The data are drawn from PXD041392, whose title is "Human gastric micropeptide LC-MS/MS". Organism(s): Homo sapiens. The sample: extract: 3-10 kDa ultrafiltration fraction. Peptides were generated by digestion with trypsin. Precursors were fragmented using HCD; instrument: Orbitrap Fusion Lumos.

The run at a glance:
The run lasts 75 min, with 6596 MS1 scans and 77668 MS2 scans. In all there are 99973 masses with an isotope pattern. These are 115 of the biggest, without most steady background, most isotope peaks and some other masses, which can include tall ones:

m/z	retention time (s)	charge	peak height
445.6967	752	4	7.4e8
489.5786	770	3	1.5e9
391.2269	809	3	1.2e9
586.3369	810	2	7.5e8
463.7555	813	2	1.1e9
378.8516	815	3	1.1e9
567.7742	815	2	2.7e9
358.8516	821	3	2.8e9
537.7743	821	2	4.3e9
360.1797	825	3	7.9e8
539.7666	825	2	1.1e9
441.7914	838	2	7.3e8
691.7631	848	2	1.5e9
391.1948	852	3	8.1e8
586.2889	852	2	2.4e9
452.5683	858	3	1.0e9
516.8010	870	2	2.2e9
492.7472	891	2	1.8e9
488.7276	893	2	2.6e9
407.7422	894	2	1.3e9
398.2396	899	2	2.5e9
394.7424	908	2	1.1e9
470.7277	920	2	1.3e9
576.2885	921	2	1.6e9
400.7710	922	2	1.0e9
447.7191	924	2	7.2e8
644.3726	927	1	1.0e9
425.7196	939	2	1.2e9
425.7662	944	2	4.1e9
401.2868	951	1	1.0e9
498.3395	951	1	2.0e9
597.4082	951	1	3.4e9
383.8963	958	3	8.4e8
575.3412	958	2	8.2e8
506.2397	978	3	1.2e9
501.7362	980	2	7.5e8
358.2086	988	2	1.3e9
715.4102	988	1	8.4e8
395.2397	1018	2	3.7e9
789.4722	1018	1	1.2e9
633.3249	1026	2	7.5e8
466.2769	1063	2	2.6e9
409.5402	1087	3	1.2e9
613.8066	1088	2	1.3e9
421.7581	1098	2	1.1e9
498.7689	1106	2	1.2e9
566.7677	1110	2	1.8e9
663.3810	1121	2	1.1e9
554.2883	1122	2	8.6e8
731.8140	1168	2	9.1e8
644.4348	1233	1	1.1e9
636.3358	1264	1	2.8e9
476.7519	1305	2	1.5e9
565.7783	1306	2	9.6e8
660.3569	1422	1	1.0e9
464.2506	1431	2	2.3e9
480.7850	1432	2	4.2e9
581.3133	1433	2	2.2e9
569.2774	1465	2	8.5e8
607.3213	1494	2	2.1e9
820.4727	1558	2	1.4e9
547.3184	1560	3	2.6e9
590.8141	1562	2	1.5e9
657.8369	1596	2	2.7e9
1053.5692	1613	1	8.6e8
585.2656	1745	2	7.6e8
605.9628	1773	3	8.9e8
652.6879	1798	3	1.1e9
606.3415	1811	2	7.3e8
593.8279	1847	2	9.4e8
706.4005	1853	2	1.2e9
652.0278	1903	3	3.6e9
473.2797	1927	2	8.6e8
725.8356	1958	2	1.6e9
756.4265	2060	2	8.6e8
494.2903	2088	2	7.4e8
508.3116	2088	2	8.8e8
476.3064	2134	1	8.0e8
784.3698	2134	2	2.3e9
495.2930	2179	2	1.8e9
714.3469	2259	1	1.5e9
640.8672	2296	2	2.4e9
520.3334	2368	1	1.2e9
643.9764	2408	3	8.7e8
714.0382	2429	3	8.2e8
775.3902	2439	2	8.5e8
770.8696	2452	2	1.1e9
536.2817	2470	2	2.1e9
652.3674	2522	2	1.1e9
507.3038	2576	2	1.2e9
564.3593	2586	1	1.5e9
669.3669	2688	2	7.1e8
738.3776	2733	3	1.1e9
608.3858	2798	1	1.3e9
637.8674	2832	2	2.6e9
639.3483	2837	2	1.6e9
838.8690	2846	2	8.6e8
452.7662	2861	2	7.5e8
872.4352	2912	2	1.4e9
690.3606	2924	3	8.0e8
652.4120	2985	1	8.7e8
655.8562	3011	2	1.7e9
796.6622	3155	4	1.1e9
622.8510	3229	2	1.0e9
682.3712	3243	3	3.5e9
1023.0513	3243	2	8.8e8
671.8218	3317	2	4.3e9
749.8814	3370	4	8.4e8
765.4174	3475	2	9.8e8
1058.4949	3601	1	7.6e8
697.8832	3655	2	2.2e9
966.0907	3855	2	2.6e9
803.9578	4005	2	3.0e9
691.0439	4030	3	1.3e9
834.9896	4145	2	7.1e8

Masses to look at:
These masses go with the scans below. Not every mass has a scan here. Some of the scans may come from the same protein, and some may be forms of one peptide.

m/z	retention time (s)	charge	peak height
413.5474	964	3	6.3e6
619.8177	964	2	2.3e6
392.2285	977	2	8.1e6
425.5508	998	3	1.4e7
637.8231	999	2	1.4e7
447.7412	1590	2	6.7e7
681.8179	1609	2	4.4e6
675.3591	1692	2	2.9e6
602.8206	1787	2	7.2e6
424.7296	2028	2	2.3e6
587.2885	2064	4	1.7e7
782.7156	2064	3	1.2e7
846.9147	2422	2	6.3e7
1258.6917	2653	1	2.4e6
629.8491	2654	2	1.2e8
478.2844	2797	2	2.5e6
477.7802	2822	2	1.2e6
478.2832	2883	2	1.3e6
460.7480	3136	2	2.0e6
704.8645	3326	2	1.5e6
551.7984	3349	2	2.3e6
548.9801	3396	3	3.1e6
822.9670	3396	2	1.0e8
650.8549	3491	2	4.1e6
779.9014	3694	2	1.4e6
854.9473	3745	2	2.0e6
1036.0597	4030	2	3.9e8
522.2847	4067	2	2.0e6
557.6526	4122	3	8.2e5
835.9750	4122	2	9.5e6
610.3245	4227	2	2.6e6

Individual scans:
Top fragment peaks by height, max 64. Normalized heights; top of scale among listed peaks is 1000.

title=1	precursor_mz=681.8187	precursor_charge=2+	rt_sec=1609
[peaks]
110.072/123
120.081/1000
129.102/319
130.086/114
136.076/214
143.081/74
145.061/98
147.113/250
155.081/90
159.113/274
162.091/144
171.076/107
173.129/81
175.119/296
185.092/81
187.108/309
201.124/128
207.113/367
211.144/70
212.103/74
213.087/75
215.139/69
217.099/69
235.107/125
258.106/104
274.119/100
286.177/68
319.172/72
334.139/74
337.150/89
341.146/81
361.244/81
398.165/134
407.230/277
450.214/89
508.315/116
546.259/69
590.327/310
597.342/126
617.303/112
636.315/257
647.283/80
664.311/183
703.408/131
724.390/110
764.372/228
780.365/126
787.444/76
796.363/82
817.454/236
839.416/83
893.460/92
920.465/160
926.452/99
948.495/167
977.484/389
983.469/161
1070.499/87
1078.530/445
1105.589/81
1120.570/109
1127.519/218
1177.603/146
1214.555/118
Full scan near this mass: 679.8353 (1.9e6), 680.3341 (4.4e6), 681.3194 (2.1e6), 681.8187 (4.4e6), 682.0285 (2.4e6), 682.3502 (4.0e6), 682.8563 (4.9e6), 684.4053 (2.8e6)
First choice: [Delta:H(2)C(2)]-DAQELYAAGENR
Probability correct: 35%
Competing matches: other [65%]
Fragment ions: imm Y (136.076); y1 (175.119); a2 (185.092); b2 (213.087); b3 (341.146); y5 (546.259); y6 (617.303); y7 (780.365)

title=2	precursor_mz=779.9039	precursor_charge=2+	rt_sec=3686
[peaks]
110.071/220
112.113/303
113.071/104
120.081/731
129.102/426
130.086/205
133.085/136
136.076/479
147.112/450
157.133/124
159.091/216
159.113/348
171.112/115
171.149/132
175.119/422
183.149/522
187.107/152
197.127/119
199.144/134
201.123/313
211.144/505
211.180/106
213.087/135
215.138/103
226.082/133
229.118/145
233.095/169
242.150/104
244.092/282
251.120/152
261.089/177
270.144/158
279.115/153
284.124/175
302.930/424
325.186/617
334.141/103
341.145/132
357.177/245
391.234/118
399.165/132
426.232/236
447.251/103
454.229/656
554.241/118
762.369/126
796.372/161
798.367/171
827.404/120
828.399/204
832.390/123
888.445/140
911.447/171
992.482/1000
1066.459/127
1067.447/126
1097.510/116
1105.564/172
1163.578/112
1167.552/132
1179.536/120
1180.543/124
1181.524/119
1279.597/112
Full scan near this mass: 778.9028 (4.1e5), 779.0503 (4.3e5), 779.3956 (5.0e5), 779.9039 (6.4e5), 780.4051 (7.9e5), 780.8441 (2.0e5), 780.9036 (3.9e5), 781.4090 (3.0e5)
First choice: [Delta:H(2)C(2)]-LANELPDWFQTAK
Probability correct: 90%
Competing matches: -
Fragment ions: a1 (112.113); imm F (120.081); y1-H2O (129.102); y1-NH3 (130.086); y1 (147.112); imm W (159.091); a2 (183.149); y2-NH3 (201.123); b2 (211.144); int. PD (213.087); int. NE-H2O (226.082); int. NE (244.092); b3 (325.186); int. NEL (357.177); int. PDW (399.165); a4 (426.232); y4 (447.251); b4 (454.229); b7-NH3 (762.369); y8 (992.482); y9 (1105.564)

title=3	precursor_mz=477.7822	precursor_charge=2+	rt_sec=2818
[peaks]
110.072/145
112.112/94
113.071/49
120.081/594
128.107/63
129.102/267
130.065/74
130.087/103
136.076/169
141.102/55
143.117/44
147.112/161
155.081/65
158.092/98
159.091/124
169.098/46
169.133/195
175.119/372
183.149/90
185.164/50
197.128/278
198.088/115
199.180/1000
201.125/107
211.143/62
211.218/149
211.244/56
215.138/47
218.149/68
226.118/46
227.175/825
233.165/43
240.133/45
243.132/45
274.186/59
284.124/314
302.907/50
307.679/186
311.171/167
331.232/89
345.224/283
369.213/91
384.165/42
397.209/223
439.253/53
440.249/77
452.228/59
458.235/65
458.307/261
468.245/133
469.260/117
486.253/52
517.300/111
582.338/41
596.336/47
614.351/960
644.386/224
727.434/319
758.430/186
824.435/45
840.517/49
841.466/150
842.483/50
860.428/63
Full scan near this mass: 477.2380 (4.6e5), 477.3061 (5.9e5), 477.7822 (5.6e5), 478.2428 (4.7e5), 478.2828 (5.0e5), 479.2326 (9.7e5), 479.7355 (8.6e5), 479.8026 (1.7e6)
First choice: none found

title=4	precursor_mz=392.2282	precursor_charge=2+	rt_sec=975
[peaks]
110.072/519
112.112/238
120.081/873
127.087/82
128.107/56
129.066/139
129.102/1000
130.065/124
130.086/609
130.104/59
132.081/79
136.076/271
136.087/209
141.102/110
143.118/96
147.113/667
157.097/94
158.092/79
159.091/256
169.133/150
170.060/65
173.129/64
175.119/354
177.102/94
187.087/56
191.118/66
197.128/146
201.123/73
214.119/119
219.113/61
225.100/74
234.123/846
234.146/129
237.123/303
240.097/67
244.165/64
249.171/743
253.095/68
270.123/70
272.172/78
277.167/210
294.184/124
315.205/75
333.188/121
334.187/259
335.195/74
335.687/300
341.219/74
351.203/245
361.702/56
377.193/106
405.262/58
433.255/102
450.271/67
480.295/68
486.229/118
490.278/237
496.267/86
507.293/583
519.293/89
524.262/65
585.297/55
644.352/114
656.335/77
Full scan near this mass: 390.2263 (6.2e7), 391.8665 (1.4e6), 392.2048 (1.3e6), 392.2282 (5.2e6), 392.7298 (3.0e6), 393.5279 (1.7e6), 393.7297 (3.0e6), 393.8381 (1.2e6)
First choice: [Delta:H(2)C(2)]-IHGVGFK
Probability correct: 85%
Competing matches: other [15%]
Fragment ions: imm H (110.072); a1 (112.112); imm F (120.081); y1-H2O (129.102); y1-NH3 (130.086); y1-H2O isotope (130.104); y1 (147.113); int. GV (157.097); int. GVG (214.119); a2 (249.171); b2 (277.167); y2 (294.184); b3 (334.187); y3 (351.203); a4 (405.262); b4 (433.255); y4 (450.271); b5 (490.278); y5 (507.293); y6 (644.352)

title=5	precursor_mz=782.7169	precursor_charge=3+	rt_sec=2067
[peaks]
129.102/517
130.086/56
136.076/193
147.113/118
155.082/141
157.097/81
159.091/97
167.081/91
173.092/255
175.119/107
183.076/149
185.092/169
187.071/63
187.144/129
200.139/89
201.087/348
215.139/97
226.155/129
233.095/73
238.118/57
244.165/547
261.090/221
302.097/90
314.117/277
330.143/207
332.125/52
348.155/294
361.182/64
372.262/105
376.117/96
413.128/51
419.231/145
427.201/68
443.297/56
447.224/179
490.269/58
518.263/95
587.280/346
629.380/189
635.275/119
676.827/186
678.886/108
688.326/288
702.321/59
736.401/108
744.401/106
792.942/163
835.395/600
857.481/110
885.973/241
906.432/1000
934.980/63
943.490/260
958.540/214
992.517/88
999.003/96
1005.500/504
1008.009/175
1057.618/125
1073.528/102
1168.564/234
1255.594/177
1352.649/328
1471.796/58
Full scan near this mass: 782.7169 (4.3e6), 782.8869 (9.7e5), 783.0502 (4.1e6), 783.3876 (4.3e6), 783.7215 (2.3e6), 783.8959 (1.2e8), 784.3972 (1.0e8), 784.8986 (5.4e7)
First choice: EAMEDGEIDGNKVTLDWAKPK
Probability correct: 99%
Competing matches: -
Fragment ions: y1-H2O (129.102); y1-NH3 (130.086); y1 (147.113); imm W (159.091); a2 (173.092); b2-H2O (183.076); b2 (201.087); y2-H2O (226.155); y2 (244.165); int. EDG (302.097); b3-H2O (314.117); b3 (332.125); y3 (372.262); int. MED (376.117); y4 (443.297); y5 (629.380); y12^2+ (678.886); y13^2+ (736.401); y6 (744.401); y14^2+ (792.942); y7 (857.481); y16^2+ (885.973); y17-NH3^2+ (934.980); y17^2+ (943.490); y8 (958.540); y18-H2O^2+ (999.003); y18^2+ (1008.009); y9 (1057.618); y19^2+ (1073.528); y13 (1471.796)

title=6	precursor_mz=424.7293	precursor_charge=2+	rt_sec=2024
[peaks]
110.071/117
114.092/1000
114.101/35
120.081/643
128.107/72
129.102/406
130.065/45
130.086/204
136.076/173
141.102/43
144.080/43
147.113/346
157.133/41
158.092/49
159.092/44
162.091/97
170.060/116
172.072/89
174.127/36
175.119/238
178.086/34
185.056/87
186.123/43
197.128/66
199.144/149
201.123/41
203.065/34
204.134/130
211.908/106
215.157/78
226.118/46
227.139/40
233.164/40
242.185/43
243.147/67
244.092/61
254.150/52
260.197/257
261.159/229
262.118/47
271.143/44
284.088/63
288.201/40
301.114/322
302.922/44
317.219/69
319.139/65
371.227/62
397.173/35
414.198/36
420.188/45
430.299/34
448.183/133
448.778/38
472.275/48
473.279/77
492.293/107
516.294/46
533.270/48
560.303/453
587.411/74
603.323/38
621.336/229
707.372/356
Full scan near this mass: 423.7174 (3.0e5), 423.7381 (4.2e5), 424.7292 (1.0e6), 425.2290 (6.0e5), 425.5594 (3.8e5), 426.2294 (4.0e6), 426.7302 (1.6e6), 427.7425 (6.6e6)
First choice: [Acetyl]-VFGNEIK
Probability correct: 90%
Competing matches: -
Fragment ions: a1 (114.092); imm F (120.081); y1-H2O (129.102); y1-NH3 (130.086); y1 (147.113); int. GN (172.072); y2-H2O (242.185); int. NE (244.092); y2 (260.197); a2 (261.159); b2-H2O (271.143); int. GNE (301.114); int. FGN (319.139); y3-H2O (371.227); int. GNEI (414.198); int. FGNE (448.183); y5 (560.303); y6 (707.372)

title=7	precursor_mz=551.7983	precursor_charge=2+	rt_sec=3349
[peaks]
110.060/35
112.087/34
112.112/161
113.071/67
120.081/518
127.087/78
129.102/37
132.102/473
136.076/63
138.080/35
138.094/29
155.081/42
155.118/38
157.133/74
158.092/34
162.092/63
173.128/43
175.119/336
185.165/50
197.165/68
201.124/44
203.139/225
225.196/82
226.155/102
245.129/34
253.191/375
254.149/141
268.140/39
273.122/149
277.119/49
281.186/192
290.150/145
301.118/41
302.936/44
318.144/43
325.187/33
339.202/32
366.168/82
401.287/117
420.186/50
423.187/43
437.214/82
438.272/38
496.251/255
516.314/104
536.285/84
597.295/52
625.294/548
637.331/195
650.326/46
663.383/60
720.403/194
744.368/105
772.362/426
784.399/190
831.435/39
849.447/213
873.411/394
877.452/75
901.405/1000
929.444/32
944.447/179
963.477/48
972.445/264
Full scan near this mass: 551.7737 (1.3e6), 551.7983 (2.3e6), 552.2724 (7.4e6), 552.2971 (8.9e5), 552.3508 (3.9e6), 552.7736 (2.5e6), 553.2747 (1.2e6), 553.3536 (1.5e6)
First choice: [Delta:H(2)C(2)]-INEGFDLLR
Probability correct: 85%
Competing matches: other [15%]
Fragment ions: imm R-NH3 (112.087); a1 (112.112); imm F (120.081); y1-NH3 (158.092); y1 (175.119); a2 (226.155); b2 (254.149); b3-NH3 (366.168); y3 (401.287); b4-NH3 (423.187); y4 (516.314); y5 (663.383); y6 (720.403); y7-H2O (831.435); y7 (849.447)

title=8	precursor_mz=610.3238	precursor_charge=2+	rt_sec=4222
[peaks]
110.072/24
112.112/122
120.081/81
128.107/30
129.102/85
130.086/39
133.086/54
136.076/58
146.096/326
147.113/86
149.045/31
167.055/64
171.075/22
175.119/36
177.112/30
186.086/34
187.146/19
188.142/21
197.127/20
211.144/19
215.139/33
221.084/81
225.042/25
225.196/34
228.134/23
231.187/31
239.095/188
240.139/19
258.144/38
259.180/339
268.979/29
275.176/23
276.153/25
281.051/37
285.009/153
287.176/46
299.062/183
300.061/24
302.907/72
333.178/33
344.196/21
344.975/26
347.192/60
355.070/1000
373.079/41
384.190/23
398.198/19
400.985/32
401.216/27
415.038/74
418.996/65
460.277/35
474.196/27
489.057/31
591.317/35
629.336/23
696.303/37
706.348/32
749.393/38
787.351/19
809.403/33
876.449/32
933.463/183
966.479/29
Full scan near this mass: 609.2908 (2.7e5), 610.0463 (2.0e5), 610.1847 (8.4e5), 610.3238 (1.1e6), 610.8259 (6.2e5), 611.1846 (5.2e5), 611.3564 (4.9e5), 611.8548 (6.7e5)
First choice: [Delta:H(2)C(2)]-IFGGLDMLAEK
Probability correct: 85%
Competing matches: other [15%]
Fragment ions: a1 (112.112); imm F (120.081); y1-H2O (129.102); y1-NH3 (130.086); y1 (147.113); int. GGL (228.134); y2-H2O (258.144); a2 (259.180); y2 (276.153); b2 (287.176); b3 (344.196); y3 (347.192); b4 (401.216); y4 (460.277); y5 (591.317); b6 (629.336); y6 (706.348); y8 (876.449); y9 (933.463)

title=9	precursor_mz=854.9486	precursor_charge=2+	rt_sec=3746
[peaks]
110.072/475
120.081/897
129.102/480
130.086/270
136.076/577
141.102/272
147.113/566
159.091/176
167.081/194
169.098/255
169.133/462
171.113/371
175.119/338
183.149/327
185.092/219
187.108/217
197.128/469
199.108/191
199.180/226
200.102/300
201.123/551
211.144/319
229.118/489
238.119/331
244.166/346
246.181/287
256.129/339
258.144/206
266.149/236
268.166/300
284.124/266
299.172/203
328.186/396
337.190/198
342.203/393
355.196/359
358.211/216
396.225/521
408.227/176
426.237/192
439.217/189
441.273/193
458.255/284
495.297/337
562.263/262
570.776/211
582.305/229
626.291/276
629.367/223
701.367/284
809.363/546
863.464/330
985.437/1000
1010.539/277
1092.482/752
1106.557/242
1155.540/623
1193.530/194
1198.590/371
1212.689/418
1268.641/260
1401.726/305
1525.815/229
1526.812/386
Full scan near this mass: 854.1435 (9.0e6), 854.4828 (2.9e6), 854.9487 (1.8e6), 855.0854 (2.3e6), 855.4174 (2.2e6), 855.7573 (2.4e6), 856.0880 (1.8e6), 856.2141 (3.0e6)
First choice: ILDVIGLPGEEDWPR
Probability correct: 90%
Competing matches: -
Fragment ions: imm W (159.091); y1 (175.119); a2 (199.180); b3 (342.203); b4 (441.273); y3 (458.255); y8 (985.437); y10 (1155.540); y11 (1268.641)

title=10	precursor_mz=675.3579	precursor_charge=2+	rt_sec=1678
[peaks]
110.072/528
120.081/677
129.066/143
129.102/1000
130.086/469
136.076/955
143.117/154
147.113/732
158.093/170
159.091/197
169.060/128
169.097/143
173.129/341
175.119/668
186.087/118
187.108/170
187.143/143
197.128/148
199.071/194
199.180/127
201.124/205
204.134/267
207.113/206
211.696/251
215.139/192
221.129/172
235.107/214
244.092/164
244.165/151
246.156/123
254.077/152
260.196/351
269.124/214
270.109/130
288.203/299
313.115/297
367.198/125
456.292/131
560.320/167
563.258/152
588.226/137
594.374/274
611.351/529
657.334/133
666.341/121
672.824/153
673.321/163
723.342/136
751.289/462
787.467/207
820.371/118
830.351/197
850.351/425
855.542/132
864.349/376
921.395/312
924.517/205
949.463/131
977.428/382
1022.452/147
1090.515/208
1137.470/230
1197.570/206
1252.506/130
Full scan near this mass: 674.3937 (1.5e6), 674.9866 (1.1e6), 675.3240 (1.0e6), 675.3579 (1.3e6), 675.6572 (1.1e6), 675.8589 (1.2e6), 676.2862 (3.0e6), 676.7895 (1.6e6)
First choice: [Delta:H(2)C(2)]-DGNLHEGDIILK
Probability correct: 70%
Competing matches: other [30%]
Fragment ions: imm H (110.072); y1-H2O (129.102); y1-NH3 (130.086); y1 (147.113); b2 (199.071); y2 (260.196); b3 (313.115); b5 (563.258); y7 (787.467); b8 (864.349); y8 (924.517); b9 (977.428); b10 (1090.515)

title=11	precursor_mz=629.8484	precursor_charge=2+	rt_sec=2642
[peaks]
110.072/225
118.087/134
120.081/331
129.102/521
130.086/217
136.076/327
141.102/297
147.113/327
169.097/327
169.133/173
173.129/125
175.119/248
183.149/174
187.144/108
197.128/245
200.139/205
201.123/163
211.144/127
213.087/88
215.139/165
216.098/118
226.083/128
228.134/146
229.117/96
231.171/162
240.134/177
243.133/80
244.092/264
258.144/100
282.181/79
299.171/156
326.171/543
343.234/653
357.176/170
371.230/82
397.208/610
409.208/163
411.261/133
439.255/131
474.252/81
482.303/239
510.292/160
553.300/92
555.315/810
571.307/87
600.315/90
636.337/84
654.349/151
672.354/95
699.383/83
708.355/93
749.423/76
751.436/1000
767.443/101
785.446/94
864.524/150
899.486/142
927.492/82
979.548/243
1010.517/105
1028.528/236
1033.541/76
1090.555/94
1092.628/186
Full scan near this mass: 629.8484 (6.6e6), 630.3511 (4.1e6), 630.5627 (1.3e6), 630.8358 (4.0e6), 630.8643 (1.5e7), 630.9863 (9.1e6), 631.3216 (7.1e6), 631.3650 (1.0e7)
First choice: EKLEATINELV
Probability correct: 99%
Competing matches: -
Fragment ions: y1 (118.087); y2 (231.171); b2-H2O (240.134); b2 (258.144); a3 (343.234); b3 (371.230); y4 (474.252); b5-H2O (553.300); b5 (571.307); b6-H2O (654.349); b6 (672.354); b7-H2O (767.443); b7 (785.446); b8 (899.486); b9-H2O (1010.517); b9 (1028.528)
Likely also present: VAYDLVYYVR [z=2] - y1 (175.119); y4 (600.315); y5 (699.383); y7 (927.492); y8 (1090.555)

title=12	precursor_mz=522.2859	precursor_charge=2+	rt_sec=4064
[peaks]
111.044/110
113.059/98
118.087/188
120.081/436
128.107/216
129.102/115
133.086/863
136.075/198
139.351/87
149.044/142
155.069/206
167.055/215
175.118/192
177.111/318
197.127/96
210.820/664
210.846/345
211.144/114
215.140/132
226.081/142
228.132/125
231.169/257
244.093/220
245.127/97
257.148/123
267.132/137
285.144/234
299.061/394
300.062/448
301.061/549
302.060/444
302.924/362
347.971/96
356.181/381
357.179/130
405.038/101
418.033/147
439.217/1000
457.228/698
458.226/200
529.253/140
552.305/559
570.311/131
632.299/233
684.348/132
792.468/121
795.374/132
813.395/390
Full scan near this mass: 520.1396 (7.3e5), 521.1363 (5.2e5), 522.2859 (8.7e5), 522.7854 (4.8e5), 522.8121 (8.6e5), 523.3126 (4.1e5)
Compared with scan 11, this peptide measures about 215.12 Da lighter. The peaks in common include that scan's y1 and y2. Moved by the same mass: that scan's b5 to 356.181 (b3 here), b6 to 457.228 (b4 here), b7 to 570.311 (b5 here), b8 to 684.348 (b6 here), b9 to 813.395 (b7 here).
First choice: [Acetyl]-LEATINELV
Probability correct: 90%
Competing matches: -
Fragment ions: y1 (118.087); a1 (128.107); y2 (231.169); a2 (257.148); b2-H2O (267.132); b2 (285.144); b3 (356.181); b4-H2O (439.217); b4 (457.228); int. TINE (458.226); b5-H2O (552.305); b5 (570.311); b6 (684.348); b7 (813.395)

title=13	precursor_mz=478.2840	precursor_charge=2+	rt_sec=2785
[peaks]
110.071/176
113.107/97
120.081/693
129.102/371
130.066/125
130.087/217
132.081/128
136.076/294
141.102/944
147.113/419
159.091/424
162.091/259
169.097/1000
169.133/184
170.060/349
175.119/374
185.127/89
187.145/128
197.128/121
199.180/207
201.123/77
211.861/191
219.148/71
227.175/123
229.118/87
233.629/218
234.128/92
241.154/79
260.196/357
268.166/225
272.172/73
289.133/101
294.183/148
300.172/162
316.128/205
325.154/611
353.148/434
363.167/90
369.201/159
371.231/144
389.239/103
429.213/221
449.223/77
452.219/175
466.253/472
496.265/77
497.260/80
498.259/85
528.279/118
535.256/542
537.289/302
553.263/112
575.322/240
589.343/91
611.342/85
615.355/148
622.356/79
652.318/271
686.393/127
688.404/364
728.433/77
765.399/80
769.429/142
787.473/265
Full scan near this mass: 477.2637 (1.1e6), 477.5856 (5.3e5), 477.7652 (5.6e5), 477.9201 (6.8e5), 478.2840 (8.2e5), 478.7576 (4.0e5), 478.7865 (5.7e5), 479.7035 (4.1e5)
First choice: [Delta:H(2)C(2)]-AAVLWELK
Probability correct: 85%
Competing matches: other [15%]
Fragment ions: y1-H2O (129.102); y1-NH3 (130.087); a2 (141.102); y1 (147.113); imm W (159.091); b2 (169.097); y2 (260.196); b3 (268.166); y3-H2O (371.231); y3 (389.239); int. LWE (429.213); int. VLWE (528.279); y4 (575.322); y5 (688.404); y6 (787.473)

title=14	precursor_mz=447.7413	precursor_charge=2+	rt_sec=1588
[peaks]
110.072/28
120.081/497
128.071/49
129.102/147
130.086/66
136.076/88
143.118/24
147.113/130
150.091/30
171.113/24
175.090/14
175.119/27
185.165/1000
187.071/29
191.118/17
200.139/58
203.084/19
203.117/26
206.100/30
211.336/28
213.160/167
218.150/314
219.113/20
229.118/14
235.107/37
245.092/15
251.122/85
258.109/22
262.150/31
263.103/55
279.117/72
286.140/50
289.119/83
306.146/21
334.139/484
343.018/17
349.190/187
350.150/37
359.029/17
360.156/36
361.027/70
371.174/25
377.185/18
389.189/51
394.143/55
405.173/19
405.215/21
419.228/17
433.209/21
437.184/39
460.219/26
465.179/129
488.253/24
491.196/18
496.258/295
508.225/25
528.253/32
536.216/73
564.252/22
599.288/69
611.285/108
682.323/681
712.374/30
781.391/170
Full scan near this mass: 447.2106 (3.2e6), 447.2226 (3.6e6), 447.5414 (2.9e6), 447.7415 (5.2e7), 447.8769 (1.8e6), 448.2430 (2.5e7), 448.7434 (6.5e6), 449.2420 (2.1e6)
First choice: LVADFMAK
Probability correct: 99%
Competing matches: -
Fragment ions: imm F (120.081); y1-H2O (129.102); y1-NH3 (130.086); int. VA-CO (143.118); y1 (147.113); int. VA (171.113); int. MA-CO (175.090); a2 (185.165); int. AD (187.071); y2-H2O (200.139); int. MA (203.084); b2 (213.160); y2 (218.150); int. DF-CO (235.107); int. FM-CO (251.122); int. DF (263.103); int. FM (279.117); int. VAD (286.140); y5^2+ (306.146); int. ADF (334.139); y3 (349.190); int. DFM (394.143); int. VADF (433.209); int. ADFM (465.179); y4 (496.258); y5 (611.285); y6 (682.323); y7 (781.391)

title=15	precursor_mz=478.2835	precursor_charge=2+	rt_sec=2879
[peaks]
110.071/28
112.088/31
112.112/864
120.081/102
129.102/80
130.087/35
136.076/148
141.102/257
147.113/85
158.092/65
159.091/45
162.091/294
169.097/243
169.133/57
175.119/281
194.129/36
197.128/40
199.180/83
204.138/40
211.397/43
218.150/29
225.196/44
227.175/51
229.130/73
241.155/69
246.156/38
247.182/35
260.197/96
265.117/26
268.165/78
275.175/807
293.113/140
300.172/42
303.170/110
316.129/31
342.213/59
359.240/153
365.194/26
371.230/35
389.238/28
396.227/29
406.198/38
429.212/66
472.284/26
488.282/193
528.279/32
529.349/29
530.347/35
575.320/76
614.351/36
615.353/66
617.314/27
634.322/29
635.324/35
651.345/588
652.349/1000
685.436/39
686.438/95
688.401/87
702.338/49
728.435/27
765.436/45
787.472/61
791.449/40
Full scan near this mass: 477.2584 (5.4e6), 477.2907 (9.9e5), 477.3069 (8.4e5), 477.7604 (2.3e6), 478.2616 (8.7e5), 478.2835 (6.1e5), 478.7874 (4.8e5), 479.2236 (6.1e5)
Same precursor as scan 13, but 2 min later. The peaks in common include that scan's b2, b3, y1, y2, y3, y4, y5 and y6.
First choice: [Delta:H(2)C(2)]-AAVLWELK
Probability correct: 70%
Competing matches: other [30%]
Fragment ions: y1-H2O (129.102); y1-NH3 (130.087); a2 (141.102); y1 (147.113); imm W (159.091); b2 (169.097); y2 (260.197); b3 (268.165); y3-H2O (371.230); y3 (389.238); y4 (575.320); y5 (688.401); y6 (787.472); b7-H2O (791.449)

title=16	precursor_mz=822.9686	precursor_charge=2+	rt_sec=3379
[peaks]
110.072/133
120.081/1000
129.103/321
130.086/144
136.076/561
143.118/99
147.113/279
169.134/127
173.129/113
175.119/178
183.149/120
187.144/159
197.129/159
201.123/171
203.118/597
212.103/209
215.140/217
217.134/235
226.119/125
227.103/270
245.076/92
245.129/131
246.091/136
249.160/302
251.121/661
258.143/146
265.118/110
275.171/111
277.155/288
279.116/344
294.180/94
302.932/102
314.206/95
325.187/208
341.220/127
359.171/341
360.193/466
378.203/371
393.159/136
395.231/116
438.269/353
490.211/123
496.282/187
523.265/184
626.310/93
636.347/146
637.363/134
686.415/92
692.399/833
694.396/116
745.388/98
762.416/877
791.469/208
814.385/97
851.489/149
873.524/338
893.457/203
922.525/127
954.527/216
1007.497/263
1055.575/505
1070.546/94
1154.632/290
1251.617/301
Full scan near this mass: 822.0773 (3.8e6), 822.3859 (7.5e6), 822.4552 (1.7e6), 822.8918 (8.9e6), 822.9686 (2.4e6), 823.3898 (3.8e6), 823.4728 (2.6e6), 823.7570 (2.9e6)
First choice: LYTLVTYVPVTTFK
Probability correct: 99%
Competing matches: -
Fragment ions: imm F (120.081); y1-H2O (129.103); y1-NH3 (130.086); imm Y (136.076); y1 (147.113); a2 (249.160); b2 (277.155); y2 (294.180); int. TLV (314.206); b3-H2O (360.193); b3 (378.203); y3 (395.231); y4 (496.282); y6 (692.399); y7 (791.469); y8 (954.527); y9 (1055.575); y10 (1154.632)
Likely also present: FMNPFNMPNLYQK [z=2] - y2 (275.171); b2 (279.116); b3 (393.159); b4 (490.211); y6 (762.416); y7 (893.457); y8 (1007.497); y10 (1251.617)

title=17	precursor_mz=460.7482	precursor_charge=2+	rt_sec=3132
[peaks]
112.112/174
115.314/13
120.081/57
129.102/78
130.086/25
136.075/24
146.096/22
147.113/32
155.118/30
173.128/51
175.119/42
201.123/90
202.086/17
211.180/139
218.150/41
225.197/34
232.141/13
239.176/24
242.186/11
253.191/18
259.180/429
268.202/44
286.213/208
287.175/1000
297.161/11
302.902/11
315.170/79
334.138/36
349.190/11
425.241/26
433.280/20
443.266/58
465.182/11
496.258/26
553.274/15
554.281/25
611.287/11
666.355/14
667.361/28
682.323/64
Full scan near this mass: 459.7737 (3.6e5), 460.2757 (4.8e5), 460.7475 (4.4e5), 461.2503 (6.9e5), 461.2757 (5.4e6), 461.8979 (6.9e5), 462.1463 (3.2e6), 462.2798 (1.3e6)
Against scan 14, the neutral mass is about 26.01 Da heavier. Recurring here: that scan's y1, y2, y3, y4, y5 and y6. Moved by the same mass: scan 14's b2 to 239.176.
First choice: [Delta:H(2)C(2)]-LVADFMAK
Probability correct: 75%
Competing matches: other [25%]
Fragment ions: a1 (112.112); imm F (120.081); y1-H2O (129.102); y1-NH3 (130.086); y1 (147.113); y2-NH3 (201.123); a2 (211.180); y2 (218.150); b2 (239.176); int. ADF (334.138); y3 (349.190); b4 (425.241); int. ADFM (465.182); y4 (496.258); y5 (611.287); y6 (682.323)

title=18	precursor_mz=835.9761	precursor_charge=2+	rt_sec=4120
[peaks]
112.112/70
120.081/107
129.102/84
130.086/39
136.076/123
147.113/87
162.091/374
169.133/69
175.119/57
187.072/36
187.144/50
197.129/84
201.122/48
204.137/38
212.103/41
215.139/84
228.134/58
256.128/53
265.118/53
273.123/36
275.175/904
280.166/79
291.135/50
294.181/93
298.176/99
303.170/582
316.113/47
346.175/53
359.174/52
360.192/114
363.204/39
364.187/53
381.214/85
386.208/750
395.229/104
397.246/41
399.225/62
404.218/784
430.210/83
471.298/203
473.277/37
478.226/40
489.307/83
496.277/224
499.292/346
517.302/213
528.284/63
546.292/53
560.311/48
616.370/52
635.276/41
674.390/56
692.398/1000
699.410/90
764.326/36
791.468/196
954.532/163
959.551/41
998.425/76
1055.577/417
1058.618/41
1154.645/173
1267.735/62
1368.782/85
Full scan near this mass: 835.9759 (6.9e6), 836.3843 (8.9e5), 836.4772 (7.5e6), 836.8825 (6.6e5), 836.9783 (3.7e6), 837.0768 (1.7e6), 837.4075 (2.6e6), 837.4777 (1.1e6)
Compared with scan 16, the neutral mass is about 26.01 Da heavier. Shared peaks include scan 16's y2, y3, y4, y6, y7, y8, y9 and y10. Shifted by that mass: scan 16's b2 to 303.170, b3 to 404.218.
First choice: [Delta:H(2)C(2)]-LYTLVTYVPVTTFK
Probability correct: 85%
Competing matches: other [15%]
Fragment ions: a1 (112.112); imm F (120.081); y1-H2O (129.102); y1-NH3 (130.086); imm Y (136.076); y1 (147.113); int. VP-CO (169.133); int. TL-CO (187.144); int. VP (197.129); int. VT (201.122); int. TL (215.139); int. YT (265.118); a2 (275.175); int. PVT-H2O (280.166); y2 (294.181); int. PVT (298.176); b2 (303.170); int. VTY-H2O (346.175); int. YVP (360.192); int. VTY (364.187); b3-H2O (386.208); y3 (395.229); int. VPVT (397.246); int. PVTT (399.225); b3 (404.218); a4 (489.307); y4 (496.277); b4-H2O (499.292); b4 (517.302); int. PVTTF (546.292); b5 (616.370); y6-H2O (674.390); y6 (692.398); b6-H2O (699.410); y7 (791.468); y8 (954.532); y9 (1055.577); y10 (1154.645); y11 (1267.735); y12 (1368.782)

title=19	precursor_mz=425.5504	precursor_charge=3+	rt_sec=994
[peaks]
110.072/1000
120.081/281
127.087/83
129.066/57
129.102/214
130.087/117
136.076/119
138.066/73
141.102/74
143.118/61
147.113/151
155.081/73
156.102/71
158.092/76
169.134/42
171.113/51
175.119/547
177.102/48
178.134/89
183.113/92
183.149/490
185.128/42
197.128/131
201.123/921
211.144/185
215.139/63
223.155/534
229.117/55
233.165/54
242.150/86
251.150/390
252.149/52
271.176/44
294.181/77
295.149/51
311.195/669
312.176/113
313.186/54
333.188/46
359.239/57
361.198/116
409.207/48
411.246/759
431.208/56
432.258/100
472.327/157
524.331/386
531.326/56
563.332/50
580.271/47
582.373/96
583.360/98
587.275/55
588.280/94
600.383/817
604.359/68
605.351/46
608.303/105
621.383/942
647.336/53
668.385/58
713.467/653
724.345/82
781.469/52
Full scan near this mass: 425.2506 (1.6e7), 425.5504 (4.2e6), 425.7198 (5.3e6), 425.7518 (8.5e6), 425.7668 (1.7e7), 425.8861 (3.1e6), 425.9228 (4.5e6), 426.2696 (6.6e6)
First choice: AGIATHFVDSEK
Probability correct: 99%
Competing matches: -
Fragment ions: imm H (110.072); imm F (120.081); b2 (129.066); y1-H2O (129.102); y1-NH3 (130.087); y1 (147.113); b3 (242.150); b4 (313.186); y7^2+ (431.208); y6 (724.345)

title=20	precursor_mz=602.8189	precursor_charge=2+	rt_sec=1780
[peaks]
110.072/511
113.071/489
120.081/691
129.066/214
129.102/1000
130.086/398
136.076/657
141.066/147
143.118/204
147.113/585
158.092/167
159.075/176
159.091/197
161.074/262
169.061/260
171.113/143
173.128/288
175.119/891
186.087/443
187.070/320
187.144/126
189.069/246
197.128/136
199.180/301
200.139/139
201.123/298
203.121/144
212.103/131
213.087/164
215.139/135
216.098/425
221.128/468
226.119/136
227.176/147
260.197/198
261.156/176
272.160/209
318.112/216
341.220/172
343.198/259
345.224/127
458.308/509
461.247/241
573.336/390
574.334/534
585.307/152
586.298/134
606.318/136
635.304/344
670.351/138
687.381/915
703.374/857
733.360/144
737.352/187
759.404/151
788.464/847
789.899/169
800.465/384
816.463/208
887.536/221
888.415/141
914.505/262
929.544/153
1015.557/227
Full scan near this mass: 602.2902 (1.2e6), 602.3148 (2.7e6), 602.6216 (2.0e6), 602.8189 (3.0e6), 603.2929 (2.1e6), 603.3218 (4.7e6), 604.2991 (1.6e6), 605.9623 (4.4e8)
First choice: GEMVTILAQSR
Probability correct: 90%
Competing matches: -
Fragment ions: y1-NH3 (158.092); a2 (159.075); b2-H2O (169.061); y1 (175.119); b2 (187.070); b3 (318.112); y4 (461.247); y5 (574.334); y7 (788.464); y8 (887.536)
Likely also present: GMTNINDGLLR [z=2] - b2 (189.069); y4 (458.308); y5 (573.336); y6 (687.381); y7 (800.465); y8 (914.505); y9 (1015.557)

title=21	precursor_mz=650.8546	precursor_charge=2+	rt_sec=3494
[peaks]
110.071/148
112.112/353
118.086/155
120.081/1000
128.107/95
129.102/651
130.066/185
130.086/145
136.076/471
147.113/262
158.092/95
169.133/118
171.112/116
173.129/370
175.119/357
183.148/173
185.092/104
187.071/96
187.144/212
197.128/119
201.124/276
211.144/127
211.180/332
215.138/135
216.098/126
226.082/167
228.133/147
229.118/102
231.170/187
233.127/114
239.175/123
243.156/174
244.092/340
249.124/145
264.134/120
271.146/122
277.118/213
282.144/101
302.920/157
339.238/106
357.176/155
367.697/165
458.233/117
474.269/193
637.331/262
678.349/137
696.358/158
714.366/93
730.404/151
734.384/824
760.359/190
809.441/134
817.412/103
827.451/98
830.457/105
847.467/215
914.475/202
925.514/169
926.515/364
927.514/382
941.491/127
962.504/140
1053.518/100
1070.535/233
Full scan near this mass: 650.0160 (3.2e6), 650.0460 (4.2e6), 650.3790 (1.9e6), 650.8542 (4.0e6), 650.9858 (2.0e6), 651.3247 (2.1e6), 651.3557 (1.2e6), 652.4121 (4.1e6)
First choice: [Acetyl]-EKLEATINELV
Probability correct: 25%
Competing matches: other [75%]
Fragment ions: y1 (118.086); y2 (231.170); b2-H2O (282.144); b6-H2O (696.358); b6 (714.366); b7-H2O (809.441); b7 (827.451); b8 (941.491); b9-NH3 (1053.518); b9 (1070.535)

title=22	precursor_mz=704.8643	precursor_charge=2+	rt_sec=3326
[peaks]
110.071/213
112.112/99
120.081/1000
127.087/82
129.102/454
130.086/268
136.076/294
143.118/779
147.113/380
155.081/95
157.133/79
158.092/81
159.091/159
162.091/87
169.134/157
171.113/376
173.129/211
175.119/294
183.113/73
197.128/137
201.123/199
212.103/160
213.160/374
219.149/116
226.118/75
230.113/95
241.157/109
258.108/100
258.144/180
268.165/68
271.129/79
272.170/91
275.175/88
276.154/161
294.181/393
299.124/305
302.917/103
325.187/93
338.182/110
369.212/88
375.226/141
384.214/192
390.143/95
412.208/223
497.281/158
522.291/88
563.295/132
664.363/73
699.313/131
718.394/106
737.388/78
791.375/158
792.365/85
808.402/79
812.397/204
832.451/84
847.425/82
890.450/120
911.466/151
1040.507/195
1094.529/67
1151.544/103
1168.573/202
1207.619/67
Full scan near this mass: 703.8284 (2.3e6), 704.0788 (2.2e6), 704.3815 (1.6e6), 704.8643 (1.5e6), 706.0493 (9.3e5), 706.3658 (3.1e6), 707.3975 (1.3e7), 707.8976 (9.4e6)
First choice: [Delta:H(2)C(2)]-TLQEVLTMEYR
Probability correct: 80%
Competing matches: other [20%]
Fragment ions: imm Y (136.076); y1-NH3 (158.092); y1 (175.119); a2 (213.160); b2 (241.157); y2 (338.182); b3 (369.212); y5 (699.313); y6 (812.397); y7 (911.466); y8 (1040.507); y9-NH3 (1151.544); y9 (1168.573)

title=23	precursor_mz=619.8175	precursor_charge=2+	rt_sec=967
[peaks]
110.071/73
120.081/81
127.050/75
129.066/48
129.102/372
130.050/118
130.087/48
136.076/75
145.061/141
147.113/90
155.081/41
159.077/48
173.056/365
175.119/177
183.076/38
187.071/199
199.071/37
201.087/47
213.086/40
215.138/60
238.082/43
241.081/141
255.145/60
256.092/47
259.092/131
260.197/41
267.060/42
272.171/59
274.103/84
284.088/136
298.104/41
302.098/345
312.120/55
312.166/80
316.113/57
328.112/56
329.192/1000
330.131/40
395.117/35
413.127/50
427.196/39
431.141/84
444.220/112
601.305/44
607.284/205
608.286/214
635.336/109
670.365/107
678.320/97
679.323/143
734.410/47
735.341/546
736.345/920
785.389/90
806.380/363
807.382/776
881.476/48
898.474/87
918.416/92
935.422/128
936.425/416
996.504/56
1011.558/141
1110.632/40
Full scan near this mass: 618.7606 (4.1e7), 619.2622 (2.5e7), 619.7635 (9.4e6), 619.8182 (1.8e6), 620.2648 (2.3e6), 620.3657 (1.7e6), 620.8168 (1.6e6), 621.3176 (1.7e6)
First choice: ELDFVSHHVR
Probability correct: 90%
Competing matches: -
Fragment ions: imm H (110.071); imm F (120.081); y1 (175.119); a2 (215.138); y5 (635.336); y6 (734.410); y7 (881.476); y8 (996.504)
Likely also present: DGEEAGAYDGPR [z=2] - b2 (173.056); y2 (272.171); b3 (302.098); y3 (329.192); b4 (431.141); y4 (444.220); y5 (607.284); y6 (678.320); y7 (735.341); y8 (806.380); y9 (935.422)

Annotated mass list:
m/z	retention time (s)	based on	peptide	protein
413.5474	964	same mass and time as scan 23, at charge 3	ELDFVSHHVR	NUCB1
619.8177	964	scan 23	ELDFVSHHVR	NUCB1
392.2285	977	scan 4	[Delta:H(2)C(2)]-IHGVGFK	RPL31
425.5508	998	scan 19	AGIATHFVDSEK	HIBCH
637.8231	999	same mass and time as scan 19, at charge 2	AGIATHFVDSEK	HIBCH
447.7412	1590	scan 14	LVADFMAK	ADH1C (or a close relative)
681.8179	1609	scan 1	[Delta:H(2)C(2)]-DAQELYAAGENR (only a guess)	ANXA11, if the peptide is right
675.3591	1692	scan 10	[Delta:H(2)C(2)]-DGNLHEGDIILK (uncertain)	TJP2, if the peptide is right
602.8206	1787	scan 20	GEMVTILAQSR	TJP2
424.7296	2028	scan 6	[Acetyl]-VFGNEIK	NCL
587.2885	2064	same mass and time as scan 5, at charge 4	EAMEDGEIDGNKVTLDWAKPK	NCL
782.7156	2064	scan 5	EAMEDGEIDGNKVTLDWAKPK	NCL
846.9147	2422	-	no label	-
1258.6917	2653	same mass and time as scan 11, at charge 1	EKLEATINELV	TXN
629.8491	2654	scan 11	EKLEATINELV	TXN
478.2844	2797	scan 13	[Delta:H(2)C(2)]-AAVLWELK	ADH1C (or a close relative)
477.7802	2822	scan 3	no label	-
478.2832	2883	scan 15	[Delta:H(2)C(2)]-AAVLWELK (uncertain)	ADH1C (or a close relative), if the peptide is right
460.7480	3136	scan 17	[Delta:H(2)C(2)]-LVADFMAK (uncertain)	ADH1C (or a close relative), if the peptide is right
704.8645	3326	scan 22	[Delta:H(2)C(2)]-TLQEVLTMEYR (uncertain)	HIBCH, if the peptide is right
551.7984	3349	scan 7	[Delta:H(2)C(2)]-INEGFDLLR	ADH1C
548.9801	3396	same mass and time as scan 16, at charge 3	LYTLVTYVPVTTFK	RPL31
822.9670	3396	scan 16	LYTLVTYVPVTTFK	RPL31
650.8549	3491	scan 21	[Acetyl]-EKLEATINELV (only a guess)	TXN, if the peptide is right
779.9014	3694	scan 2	[Delta:H(2)C(2)]-LANELPDWFQTAK	TJP2
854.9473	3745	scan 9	ILDVIGLPGEEDWPR	CDK6
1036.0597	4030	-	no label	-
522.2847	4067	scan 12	[Acetyl]-LEATINELV	TXN
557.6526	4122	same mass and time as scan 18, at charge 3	[Delta:H(2)C(2)]-LYTLVTYVPVTTFK	RPL31
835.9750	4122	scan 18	[Delta:H(2)C(2)]-LYTLVTYVPVTTFK	RPL31
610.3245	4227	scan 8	[Delta:H(2)C(2)]-IFGGLDMLAEK	ANP32B

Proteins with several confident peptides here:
- Scans 2 and 20: 2 peptides of Tight junction protein 2 (TJP2, Q9UDY2). These scans cover residues 581-591 and 747-759 of its 1190 residues. Scan 10 may belong here too.
- Scans 4, 16 and 18: 2 peptides of Large ribosomal subunit protein eL31 (RPL31, P62899). These scans cover residues 33-39 and 102-115 of its 125 residues.
- Scans 5 and 6: 2 peptides of Nucleolin (NCL, P19338). These scans cover residues 371-377 and 628-648 of its 710 residues.
- Scans 7, 13 and 14: 3 peptides of Alcohol dehydrogenase 1C (ADH1C, P00326). These scans cover residues 12-19, 332-339 and 356-364 of its 375 residues. 2 of the peptides could also come from a close relative. Scans 15 and 17 may belong here too.
- Scans 11 and 12: 2 peptides of Thioredoxin (TXN, P10599). These scans cover residues 95-105 of its 105 residues. Scan 21 may belong here too.